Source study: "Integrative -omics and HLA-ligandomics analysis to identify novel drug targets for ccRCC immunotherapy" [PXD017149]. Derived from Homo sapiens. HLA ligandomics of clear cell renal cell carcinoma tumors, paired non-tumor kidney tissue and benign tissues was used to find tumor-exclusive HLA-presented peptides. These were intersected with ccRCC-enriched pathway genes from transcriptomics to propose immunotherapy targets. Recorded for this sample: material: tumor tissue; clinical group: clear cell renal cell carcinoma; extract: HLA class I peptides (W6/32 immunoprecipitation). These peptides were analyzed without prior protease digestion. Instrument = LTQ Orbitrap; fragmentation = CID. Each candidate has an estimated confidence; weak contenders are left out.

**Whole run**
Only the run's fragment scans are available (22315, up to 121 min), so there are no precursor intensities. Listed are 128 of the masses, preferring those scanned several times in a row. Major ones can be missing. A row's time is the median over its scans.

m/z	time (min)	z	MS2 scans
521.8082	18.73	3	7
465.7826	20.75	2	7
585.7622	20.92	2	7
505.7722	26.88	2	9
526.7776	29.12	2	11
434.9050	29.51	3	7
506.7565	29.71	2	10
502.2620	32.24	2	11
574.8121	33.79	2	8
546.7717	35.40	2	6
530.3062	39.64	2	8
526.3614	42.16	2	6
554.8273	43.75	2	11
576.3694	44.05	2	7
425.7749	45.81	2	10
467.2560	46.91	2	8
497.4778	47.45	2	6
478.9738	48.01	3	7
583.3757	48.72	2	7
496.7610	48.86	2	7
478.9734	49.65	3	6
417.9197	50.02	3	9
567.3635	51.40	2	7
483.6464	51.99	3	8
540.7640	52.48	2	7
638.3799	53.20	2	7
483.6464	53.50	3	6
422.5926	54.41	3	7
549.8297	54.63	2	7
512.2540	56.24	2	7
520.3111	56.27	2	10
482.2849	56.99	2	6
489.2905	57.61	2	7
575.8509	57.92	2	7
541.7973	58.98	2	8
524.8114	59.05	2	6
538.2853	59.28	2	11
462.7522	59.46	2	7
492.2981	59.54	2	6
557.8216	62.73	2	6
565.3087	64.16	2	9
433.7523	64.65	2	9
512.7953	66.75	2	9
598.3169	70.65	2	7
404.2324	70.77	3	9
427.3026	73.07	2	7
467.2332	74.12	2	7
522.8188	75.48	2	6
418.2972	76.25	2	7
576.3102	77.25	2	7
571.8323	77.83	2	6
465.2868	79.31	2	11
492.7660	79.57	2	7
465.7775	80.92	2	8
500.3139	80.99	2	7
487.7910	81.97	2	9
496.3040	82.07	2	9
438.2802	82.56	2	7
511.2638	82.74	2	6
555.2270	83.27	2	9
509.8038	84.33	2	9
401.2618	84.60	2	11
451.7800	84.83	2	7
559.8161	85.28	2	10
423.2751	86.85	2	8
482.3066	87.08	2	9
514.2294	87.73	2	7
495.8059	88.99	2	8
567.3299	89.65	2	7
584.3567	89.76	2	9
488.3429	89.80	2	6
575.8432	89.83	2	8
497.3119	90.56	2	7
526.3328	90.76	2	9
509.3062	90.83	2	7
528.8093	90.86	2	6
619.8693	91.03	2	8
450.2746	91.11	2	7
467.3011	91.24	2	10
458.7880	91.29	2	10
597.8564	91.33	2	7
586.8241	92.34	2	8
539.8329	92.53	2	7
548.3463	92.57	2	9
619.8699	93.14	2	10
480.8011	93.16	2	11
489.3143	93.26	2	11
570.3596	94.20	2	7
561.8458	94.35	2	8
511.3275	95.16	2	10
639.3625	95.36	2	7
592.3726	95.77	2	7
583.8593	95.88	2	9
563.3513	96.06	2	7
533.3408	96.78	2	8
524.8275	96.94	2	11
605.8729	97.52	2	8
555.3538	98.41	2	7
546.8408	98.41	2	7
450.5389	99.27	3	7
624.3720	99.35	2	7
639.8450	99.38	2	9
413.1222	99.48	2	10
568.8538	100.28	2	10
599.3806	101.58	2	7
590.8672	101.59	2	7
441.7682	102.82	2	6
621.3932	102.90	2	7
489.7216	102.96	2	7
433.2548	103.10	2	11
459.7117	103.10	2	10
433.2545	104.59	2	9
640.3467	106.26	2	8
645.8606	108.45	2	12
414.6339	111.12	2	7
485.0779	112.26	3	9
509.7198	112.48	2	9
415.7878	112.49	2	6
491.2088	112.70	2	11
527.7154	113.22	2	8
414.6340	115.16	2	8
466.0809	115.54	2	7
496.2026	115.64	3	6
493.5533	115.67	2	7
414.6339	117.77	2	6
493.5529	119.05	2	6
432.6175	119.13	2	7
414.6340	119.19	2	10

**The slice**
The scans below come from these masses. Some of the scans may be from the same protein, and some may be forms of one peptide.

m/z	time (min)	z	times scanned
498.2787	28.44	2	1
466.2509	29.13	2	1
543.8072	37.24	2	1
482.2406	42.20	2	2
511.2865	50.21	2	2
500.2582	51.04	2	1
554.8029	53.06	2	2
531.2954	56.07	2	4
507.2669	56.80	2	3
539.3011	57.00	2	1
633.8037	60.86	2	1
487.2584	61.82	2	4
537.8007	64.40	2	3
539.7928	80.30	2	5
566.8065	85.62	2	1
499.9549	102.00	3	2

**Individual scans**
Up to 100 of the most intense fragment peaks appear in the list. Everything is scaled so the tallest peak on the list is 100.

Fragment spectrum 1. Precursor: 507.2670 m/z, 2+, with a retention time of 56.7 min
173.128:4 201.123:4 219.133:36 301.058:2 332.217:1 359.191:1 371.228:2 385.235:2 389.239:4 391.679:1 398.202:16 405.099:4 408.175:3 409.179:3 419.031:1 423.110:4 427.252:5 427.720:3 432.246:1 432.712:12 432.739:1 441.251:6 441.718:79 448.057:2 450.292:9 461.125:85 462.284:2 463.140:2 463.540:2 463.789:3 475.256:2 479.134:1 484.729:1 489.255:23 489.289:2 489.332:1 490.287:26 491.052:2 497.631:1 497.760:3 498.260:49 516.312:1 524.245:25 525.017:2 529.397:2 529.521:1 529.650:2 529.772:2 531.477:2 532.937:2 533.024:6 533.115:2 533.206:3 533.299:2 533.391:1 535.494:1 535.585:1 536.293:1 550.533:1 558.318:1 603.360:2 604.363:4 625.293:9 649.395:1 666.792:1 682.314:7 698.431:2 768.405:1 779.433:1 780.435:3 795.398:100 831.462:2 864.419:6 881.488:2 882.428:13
Possible peptides:
1. HESAVTGLSL 99%
Source protein: Pre-mRNA-processing factor 19 (PRPF19, Q9UMS4)
Annotated peaks:
795.398	b8+
441.718	b9++
498.260	p-H2O++
219.133	y2+
490.287	y5+
524.245	b5+
398.202	b8++
882.428	b9+
432.712	b9-H2O++
625.293	b6+
682.314	b7+
864.419	b9-H2O+
201.123	y2-H2O+
389.239	y4+
371.228	y4-H2O+
332.217	y3+
359.191	int(SAVT)

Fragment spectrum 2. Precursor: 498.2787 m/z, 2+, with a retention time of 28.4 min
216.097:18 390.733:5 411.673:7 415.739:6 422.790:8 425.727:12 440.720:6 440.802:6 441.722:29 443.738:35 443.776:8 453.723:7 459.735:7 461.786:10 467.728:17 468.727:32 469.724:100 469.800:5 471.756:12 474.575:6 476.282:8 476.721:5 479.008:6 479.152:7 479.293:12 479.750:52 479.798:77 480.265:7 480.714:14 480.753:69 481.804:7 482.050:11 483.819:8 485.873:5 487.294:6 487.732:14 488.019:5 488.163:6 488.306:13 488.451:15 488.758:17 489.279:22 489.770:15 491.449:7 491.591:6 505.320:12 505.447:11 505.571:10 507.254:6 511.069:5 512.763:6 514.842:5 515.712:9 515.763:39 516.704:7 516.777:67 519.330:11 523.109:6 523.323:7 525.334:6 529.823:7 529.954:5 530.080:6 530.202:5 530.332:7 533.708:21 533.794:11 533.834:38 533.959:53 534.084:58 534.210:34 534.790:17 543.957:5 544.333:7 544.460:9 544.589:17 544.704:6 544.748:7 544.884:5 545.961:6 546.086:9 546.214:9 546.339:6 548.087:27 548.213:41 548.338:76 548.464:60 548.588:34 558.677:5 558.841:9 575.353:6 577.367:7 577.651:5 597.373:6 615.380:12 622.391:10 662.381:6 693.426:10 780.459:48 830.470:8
Possible peptides:
1. SQSAVKTKF 90%
Source protein: Mitofusin-1 (MFN1, Q8IWA4) (or a close relative)
Annotated peaks:
780.459	y7+
216.097	b2+
489.770	p-NH3++
693.426	y6+
622.391	y5+
830.470	b8+
523.323	y4+
415.739	b8++
390.733	y7++

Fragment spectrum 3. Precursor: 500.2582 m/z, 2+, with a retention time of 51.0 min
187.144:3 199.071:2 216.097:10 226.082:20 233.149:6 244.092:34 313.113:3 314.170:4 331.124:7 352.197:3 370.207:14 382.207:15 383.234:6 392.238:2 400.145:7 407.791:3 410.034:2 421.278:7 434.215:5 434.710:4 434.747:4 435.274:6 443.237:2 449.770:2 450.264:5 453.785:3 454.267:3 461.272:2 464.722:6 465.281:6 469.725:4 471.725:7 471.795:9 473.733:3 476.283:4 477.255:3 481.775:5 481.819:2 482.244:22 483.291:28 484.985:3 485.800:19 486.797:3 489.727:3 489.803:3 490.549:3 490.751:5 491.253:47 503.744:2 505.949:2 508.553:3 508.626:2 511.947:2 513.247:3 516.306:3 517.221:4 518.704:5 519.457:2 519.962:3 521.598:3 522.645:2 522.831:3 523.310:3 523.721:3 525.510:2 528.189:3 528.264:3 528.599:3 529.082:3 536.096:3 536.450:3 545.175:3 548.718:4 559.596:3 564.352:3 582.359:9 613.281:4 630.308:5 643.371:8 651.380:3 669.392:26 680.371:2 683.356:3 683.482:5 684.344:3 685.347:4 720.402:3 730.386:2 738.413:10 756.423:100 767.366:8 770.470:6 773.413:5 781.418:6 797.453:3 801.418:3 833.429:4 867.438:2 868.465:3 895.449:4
Possible peptides:
1. NESSVLHTL 99%
Source protein: Unconventional myosin-XVIIIa (MYO18A, Q92614)
Annotated peaks:
756.423	y7+
491.253	p-H2O++
244.092	b2+
483.291	y4+
669.392	y6+
226.082	b2-H2O+
370.207	y3+
738.413	y7-H2O+
216.097	a2+
582.359	y5+
767.366	b7+
331.124	b3+
400.145	b4-H2O+
465.281	y4-H2O+
233.149	y2+
630.308	b6+
517.221	b5+
613.281	b6-NH3+
434.710	b8++
352.197	y3-H2O+
651.380	y6-H2O+
564.352	y5-H2O+
313.113	b3-H2O+
443.237	y8++

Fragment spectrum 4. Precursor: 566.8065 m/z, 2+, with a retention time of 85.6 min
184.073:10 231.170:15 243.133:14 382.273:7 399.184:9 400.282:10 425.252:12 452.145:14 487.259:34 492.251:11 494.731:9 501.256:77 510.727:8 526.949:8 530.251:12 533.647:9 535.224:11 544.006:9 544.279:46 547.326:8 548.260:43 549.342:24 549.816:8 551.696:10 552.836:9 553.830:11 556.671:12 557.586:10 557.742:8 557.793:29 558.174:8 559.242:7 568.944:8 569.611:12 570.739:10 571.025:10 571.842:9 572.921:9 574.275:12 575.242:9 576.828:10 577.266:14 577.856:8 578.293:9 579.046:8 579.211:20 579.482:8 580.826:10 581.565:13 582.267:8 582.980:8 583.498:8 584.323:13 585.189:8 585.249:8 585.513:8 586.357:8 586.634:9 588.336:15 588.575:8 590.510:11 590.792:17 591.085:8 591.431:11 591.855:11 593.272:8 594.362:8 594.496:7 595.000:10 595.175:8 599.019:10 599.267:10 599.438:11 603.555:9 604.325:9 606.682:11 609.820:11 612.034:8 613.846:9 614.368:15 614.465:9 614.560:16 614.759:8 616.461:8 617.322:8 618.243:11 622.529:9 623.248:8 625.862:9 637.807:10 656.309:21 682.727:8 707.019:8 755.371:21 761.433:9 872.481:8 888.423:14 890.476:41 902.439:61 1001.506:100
Possible peptides:
1. LEEFHVFVL 99%
Source protein: OTU domain-containing protein 7A (OTUD7A, Q8TE49) (or a close relative)
Annotated peaks:
1001.506	b8+
501.256	b8++
902.439	b7+
890.476	y7+
755.371	b6+
656.309	b5+
614.368	y5+
231.170	y2+
243.133	b2+
492.251	b8-H2O++
761.433	y6+

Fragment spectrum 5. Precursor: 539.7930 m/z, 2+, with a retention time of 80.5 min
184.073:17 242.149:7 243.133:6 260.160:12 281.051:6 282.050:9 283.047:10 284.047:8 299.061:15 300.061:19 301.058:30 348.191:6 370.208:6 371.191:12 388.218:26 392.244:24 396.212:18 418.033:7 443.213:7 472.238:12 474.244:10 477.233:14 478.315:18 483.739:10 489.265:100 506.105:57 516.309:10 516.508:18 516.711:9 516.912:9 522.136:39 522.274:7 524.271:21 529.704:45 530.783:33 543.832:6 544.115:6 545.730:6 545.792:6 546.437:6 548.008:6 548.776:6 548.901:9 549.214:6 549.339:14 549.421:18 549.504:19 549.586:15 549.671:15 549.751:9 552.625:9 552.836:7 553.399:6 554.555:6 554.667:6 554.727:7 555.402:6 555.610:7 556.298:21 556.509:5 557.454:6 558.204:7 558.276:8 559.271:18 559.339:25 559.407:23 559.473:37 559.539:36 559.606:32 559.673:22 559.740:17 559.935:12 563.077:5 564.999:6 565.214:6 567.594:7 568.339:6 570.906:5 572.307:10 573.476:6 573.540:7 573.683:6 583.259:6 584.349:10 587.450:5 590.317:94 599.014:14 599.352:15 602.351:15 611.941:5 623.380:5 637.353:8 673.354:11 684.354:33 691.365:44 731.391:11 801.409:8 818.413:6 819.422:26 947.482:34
Possible peptides:
1. FLSELTQQL 99%
Source protein: Macrophage migration inhibitory factor (MIF, P14174)
Annotated peaks:
489.265	y4+
590.317	b5+
691.365	b6+
947.482	b8+
530.783	p-H2O++
388.218	y3+
819.422	b7+
602.351	y5+
477.233	b4+
371.191	y3-NH3+
472.238	y4-NH3+
260.160	y2+
673.354	b6-H2O+
731.391	y6+
572.307	b5-H2O+
801.409	b7-H2O+
242.149	y2-H2O+
370.208	y3-H2O+
243.133	y2-NH3+
348.191	b3+

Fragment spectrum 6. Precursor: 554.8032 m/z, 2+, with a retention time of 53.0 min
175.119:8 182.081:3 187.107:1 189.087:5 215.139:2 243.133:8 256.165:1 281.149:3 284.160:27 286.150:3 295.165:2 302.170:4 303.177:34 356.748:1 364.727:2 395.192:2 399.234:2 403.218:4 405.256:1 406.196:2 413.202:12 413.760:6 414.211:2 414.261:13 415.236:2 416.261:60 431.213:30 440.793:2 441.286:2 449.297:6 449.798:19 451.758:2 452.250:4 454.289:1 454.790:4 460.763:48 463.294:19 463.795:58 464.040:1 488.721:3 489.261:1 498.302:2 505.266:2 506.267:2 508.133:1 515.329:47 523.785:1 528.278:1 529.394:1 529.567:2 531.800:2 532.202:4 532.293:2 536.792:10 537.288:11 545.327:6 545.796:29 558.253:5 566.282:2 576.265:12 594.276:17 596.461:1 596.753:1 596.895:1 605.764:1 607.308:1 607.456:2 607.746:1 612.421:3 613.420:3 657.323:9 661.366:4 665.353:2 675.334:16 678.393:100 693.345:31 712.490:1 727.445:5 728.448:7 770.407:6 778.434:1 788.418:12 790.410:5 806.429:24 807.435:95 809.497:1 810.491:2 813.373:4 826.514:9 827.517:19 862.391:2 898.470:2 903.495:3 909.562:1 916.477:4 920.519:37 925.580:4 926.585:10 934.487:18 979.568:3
Possible peptides:
1. STIEYVIQR 99%
Source protein: Protein transport protein Sec23B (SEC23B, Q15437)
Annotated peaks:
678.393	y5+
807.435	y6+
416.261	y3+
460.763	y7++
515.329	y4+
920.519	y7+
303.177	y2+
693.345	b6+
431.213	b4+
545.796	p-H2O++
284.160	b3-H2O+
806.429	b7+
934.487	b8+
594.276	b5+
675.334	b6-H2O+
788.418	b7-H2O+
576.265	b5-H2O+
413.202	b4-H2O+
243.133	int(IE)
175.119	y1+
189.087	b2+
790.410	y6-NH3+
916.477	b8-H2O+
302.170	b3+
403.218	a4+
661.366	y5-NH3+
452.250	y7-NH3++
903.495	y7-NH3+
286.150	y2-NH3+
399.234	y3-NH3+
566.282	a5+
498.302	y4-NH3+
505.266	int(IEYV)
406.196	int(IEY)
215.139	int(TI)
665.353	a6+
451.758	y7-H2O++
778.434	a7+
Another precursor seems to contribute: KTRIIDVVY (2+, m/z 553.83): y1+ 182.081, y2+ 281.149, b5+ 612.421, b6+ 727.445, b7+ 826.514, b8+ 925.580

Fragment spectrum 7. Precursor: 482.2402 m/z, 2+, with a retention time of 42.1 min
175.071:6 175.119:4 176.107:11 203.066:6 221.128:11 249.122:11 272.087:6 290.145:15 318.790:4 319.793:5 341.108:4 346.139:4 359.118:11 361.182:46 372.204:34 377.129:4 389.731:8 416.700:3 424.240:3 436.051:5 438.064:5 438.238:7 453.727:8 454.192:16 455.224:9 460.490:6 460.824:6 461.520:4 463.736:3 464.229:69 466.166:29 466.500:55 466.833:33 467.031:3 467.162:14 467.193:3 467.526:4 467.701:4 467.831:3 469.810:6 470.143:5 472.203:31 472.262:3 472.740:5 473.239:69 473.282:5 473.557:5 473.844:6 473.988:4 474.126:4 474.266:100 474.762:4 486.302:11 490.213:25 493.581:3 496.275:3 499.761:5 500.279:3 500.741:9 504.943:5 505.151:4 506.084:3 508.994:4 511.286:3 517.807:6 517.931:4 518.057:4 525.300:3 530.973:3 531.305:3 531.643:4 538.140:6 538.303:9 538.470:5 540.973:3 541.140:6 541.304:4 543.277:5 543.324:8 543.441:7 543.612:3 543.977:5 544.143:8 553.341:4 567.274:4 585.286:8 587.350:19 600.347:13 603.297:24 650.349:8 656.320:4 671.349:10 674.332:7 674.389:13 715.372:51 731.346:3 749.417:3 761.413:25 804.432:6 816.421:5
Possible peptides:
1. DSSSILADR 99%
Source protein: Protein transport protein Sec23B (SEC23B, Q15437) (or a close relative)
Annotated peaks:
474.266	y4+
473.239	p-H2O++
361.182	y3+
372.204	y7-H2O++
472.203	b5-H2O+
490.213	b5+
761.413	y7+
603.297	b6+
587.350	y5+
290.145	y2+
359.118	b4-H2O+
585.286	b6-H2O+
674.332	b7+
272.087	b3-H2O+
175.071	a2+
203.066	b2+
377.129	b4+
656.320	b7-H2O+
175.119	y1+

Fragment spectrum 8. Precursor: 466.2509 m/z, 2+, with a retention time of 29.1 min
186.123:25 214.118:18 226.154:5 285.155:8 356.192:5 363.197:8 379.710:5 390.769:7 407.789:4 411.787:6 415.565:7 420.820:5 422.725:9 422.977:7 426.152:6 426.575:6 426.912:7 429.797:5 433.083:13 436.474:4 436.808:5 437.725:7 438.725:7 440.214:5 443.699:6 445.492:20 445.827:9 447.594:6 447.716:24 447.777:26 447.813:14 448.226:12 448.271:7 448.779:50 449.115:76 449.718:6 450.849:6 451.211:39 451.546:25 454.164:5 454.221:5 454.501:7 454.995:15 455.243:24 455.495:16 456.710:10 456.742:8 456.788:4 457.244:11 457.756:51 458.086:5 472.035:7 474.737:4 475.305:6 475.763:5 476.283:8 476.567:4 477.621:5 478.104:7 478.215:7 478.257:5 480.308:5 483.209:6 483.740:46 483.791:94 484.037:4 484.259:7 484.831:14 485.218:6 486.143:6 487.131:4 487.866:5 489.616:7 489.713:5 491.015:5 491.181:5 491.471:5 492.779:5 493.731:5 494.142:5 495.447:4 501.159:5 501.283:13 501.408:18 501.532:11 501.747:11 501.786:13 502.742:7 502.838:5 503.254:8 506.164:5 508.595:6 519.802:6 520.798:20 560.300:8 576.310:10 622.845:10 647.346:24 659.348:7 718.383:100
Possible peptides:
1. NVAANVTSR 98%
Source protein: Speckle targeted PIP5K1A-regulated poly(A) polymerase (TUT1, Q9H6E5)
Annotated peaks:
718.383	y7+
186.123	a2+
647.346	y6+
214.118	b2+
457.244	p-H2O++
576.310	y5+
285.155	b3+
363.197	y3+
356.192	b4+

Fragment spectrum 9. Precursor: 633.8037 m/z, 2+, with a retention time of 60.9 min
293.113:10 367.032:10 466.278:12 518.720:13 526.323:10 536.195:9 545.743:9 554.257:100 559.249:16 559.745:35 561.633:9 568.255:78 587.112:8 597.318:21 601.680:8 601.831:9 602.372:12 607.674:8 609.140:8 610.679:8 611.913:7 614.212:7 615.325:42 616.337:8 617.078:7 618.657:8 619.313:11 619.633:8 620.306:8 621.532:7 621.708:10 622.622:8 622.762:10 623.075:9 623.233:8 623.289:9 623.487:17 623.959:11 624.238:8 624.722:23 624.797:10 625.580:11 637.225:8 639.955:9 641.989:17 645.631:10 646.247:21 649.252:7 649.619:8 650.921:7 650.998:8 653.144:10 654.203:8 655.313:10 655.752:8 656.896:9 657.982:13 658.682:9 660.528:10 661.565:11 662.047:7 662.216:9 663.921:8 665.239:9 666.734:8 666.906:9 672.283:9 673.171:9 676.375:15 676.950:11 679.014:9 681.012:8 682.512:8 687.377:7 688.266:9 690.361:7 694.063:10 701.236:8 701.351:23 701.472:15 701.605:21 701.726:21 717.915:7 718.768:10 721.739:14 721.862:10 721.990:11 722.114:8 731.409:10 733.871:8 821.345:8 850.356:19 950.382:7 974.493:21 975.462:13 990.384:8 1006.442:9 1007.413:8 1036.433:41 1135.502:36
Possible peptides:
1. YENEEGKWVL 99%
Source protein: Integrin alpha-1 (ITGA1, P56199)
Annotated peaks:
568.255	b9++
1036.433	b8+
1135.502	b9+
559.745	b9-NH3++
974.493	y8+
850.356	b7+
559.249	b9-H2O++
518.720	b8++
293.113	b2+
731.409	y6+
624.797	p-H2O++
665.239	b5+
536.195	b4+

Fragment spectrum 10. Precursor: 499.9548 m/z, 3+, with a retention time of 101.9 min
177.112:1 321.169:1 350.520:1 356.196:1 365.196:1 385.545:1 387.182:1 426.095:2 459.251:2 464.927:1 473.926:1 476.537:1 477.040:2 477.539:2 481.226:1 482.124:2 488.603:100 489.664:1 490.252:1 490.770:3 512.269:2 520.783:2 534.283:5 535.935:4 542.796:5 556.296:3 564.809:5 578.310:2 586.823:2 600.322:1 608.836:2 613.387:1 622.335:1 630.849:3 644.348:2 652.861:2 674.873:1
Possible peptides: no peptide assigned

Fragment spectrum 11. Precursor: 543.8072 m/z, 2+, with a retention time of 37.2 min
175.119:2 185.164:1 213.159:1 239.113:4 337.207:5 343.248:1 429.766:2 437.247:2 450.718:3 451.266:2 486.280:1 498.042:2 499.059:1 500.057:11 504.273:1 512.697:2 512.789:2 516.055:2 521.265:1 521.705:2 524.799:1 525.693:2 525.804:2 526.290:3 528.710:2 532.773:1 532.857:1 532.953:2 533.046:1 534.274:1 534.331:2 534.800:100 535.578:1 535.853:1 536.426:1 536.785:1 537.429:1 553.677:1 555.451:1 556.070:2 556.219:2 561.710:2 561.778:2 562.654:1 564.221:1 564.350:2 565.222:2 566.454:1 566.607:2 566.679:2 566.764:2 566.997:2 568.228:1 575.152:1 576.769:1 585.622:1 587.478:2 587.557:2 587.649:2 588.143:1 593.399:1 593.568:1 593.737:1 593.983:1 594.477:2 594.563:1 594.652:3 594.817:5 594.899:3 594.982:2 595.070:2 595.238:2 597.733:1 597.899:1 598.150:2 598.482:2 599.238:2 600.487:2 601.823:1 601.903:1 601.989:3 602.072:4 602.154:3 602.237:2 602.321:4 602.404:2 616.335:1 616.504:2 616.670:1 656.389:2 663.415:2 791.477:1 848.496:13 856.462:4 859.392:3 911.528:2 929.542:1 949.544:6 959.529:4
Possible peptides:
1. HTGQVIIYR 99%
Source protein: Integrin alpha-1 (ITGA1, P56199)
Annotated peaks:
534.800	p-H2O++
848.496	y7+
949.544	y8+
239.113	b2+
175.119	y1+
564.350	y4+
663.415	y5+
451.266	y3+
185.164	int(VI-CO)
213.159	int(VI)
791.477	y6+

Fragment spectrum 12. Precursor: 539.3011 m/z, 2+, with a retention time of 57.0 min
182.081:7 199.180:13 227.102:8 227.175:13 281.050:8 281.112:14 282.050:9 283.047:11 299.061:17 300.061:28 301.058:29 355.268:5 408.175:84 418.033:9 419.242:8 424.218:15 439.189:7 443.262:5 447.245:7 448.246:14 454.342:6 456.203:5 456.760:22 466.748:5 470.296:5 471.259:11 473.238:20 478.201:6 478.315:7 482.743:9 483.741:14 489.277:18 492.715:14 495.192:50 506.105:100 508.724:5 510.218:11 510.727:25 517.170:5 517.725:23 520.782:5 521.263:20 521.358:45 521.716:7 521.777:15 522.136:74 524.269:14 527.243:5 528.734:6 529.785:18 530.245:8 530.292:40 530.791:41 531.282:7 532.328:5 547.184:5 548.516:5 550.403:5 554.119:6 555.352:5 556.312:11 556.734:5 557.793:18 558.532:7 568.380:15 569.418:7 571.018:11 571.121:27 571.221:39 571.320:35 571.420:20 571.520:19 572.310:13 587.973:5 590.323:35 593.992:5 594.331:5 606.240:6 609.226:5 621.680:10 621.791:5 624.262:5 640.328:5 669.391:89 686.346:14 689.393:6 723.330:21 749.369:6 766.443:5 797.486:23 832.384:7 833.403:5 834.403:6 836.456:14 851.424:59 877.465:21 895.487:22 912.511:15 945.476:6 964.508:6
Possible peptides:
1. ILKVNTQDF 99%
Source protein: Tight junction protein 2 (TJP2, Q9UDY2)
Annotated peaks:
851.424	y7+
530.791	p-NH3++
530.292	p-H2O++
797.486	b7+
456.760	b8++
895.487	b8-NH3+
723.330	y6+
912.511	b8+
568.380	b5+
448.246	b8-NH3++
281.112	y2+
199.180	a2+
227.175	b2+
510.218	y4+
834.403	y7-NH3+
454.342	b4+
964.508	y8+
443.262	int(KVNT)
355.268	b3+
624.262	y5+
Another precursor seems to contribute: AQKIDLPEY (2+, m/z 538.79): y1+ 182.081, y3+ 408.175, y4+ 521.263, b5+ 556.312, b6+ 669.391, y6+ 749.369, b7+ 766.443, y7+ 877.465

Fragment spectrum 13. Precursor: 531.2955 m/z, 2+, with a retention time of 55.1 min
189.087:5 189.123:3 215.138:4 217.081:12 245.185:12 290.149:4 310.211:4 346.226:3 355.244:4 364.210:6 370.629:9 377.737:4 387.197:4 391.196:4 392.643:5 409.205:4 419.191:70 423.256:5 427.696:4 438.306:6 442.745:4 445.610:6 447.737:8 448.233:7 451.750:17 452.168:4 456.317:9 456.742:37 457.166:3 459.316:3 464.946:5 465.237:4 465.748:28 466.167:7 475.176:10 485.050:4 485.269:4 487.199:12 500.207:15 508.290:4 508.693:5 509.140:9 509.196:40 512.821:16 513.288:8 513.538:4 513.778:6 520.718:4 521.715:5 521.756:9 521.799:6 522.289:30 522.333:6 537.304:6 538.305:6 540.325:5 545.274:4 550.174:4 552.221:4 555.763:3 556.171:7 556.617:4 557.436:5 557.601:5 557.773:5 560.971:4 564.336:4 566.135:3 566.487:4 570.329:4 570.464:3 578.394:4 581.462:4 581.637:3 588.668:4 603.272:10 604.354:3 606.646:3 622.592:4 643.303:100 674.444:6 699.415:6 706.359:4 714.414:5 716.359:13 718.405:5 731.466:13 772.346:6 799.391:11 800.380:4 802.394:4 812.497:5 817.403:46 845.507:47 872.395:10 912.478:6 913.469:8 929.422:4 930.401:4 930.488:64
Possible peptides:
1. SENGSKLTIL 99%
Source protein: Myosin light chain kinase, smooth muscle (MYLK, Q15746)
Annotated peaks:
930.488	b9+
845.507	y8+
817.403	b8+
456.742	b9-H2O++
522.289	p-H2O++
465.748	b9++
731.466	y7+
716.359	b7+
245.185	y2+
217.081	b2+
799.391	b8-H2O+
475.176	b5+
603.272	b6+
456.317	int(KLTI)
913.469	b9-NH3+
912.478	b9-H2O+
674.444	y6+
189.087	a2+
423.256	y8++
800.380	b8-NH3+
387.197	int(NGSK)
409.205	b8++
457.166	b5-H2O+
459.316	y4+

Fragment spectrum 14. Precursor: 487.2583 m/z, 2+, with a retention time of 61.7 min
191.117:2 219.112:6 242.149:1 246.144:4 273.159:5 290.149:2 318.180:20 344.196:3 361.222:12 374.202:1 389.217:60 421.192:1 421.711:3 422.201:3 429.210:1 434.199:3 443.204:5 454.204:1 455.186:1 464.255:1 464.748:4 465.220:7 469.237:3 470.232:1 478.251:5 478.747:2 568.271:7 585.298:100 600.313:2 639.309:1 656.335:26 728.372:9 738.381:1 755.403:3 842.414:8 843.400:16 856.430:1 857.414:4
Possible peptides:
1. FAVAPNQNL 99%
Source protein: Collagen alpha-2(VI) chain (COL6A2, P12110)
Annotated peaks:
585.298	y5+
389.217	b4+
656.335	y6+
318.180	b3+
361.222	a4+
728.372	b7+
842.414	b8+
568.271	y5-NH3+
219.112	b2+
478.251	p-H2O++
246.144	y2+
755.403	y7+
478.747	p-NH3++
191.117	a2+
600.313	b6+
470.232	y4-H2O+
639.309	y6-NH3+
242.149	int(AVA)
738.381	y7-NH3+
374.202	y3+
454.204	int(PNQN)

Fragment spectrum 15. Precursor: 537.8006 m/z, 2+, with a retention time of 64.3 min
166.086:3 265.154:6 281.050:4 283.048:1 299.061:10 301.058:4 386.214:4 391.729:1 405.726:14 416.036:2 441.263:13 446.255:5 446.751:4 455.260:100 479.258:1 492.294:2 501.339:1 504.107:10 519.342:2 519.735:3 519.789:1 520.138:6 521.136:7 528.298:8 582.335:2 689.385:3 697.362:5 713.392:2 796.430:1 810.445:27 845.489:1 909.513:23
Possible peptides:
1. TQRPVDIVF 99%
Source protein: Collagen alpha-2(VI) chain (COL6A2, P12110)
Annotated peaks:
455.260	b8++
810.445	b7+
909.513	b8+
405.726	b7++
265.154	y2+
446.255	b8-H2O++
697.362	b6+
386.214	b3+
446.751	b8-NH3++
166.086	y1+
689.385	y6+
582.335	b5+
845.489	y7+

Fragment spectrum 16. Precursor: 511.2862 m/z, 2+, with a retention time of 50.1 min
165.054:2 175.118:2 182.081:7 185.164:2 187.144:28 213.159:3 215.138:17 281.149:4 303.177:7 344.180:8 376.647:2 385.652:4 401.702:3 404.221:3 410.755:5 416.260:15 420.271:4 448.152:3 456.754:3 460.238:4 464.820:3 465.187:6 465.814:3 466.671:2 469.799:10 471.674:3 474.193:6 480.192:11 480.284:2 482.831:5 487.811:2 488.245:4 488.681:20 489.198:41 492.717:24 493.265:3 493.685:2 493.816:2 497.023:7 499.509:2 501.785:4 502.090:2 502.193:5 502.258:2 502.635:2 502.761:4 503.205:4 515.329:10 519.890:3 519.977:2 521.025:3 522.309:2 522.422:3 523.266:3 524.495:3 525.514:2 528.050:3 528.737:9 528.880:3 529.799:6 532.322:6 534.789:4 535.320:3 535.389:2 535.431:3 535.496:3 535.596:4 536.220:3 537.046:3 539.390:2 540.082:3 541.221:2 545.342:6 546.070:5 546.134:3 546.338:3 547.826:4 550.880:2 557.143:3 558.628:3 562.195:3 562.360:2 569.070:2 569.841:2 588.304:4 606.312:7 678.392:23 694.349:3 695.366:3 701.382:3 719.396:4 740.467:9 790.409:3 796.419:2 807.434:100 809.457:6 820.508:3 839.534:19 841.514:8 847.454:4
Relative to scan 6, the neutral mass is about 87.03 Da lighter. The peaks in common include scan 6's y1+, y2+, y3+, y4+, y5+ and y6+. Moved by the same mass: scan 6's b3+ to 215.138 (b2+ here), b4+ to 344.180 (b3+ here), b6+ to 606.312 (b5+ here), b7+ to 719.396 (b6+ here), b8+ to 847.454 (b7+ here).
Possible peptides:
1. TIEYVIQR 99%
Source protein: Protein transport protein Sec23B (SEC23B, Q15437)
Annotated peaks:
807.434	y6+
187.144	a2+
678.392	y5+
215.138	b2+
416.260	y3+
515.329	y4+
344.180	b3+
606.312	b5+
303.177	y2+
588.304	b5-H2O+
719.396	b6+
847.454	b7+
701.382	b6-H2O+
404.221	y6++
790.409	y6-NH3+
175.118	y1+

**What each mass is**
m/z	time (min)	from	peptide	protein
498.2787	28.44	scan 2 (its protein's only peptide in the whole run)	SQSAVKTKF	MFN1 (or a close relative) (rests on one peptide)
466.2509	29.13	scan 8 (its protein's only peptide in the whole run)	NVAANVTSR	TUT1 (rests on one peptide)
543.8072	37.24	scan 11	HTGQVIIYR	ITGA1
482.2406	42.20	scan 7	DSSSILADR	SEC23B (or a close relative)
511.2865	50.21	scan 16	TIEYVIQR	SEC23B
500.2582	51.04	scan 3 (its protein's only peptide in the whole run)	NESSVLHTL	MYO18A (rests on one peptide)
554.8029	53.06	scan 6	STIEYVIQR	SEC23B
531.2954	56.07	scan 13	SENGSKLTIL	MYLK
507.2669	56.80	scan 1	HESAVTGLSL	PRPF19
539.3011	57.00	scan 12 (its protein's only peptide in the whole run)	ILKVNTQDF	TJP2 (rests on one peptide)
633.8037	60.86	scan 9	YENEEGKWVL	ITGA1
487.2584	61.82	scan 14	FAVAPNQNL	COL6A2
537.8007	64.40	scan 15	TQRPVDIVF	COL6A2
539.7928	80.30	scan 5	FLSELTQQL	MIF
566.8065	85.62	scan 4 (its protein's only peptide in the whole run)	LEEFHVFVL	OTUD7A (or a close relative) (rests on one peptide)
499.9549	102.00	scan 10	unlabelled	-

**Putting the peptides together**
- Scans 6, 7 and 16: 3 peptides of Protein transport protein Sec23B (SEC23B, Q15437). These scans cover residues 115-123 and 640-648 of its 767 residues. 1 of the peptides could also come from a close relative.
- Scans 9 and 11: 2 peptides of Integrin alpha-1 (ITGA1, P56199). These scans cover residues 54-63 and 461-469 of its 1179 residues.
- Scans 14 and 15: 2 peptides of Collagen alpha-2(VI) chain (COL6A2, P12110). These scans cover residues 188-196 and 828-836 of its 1019 residues.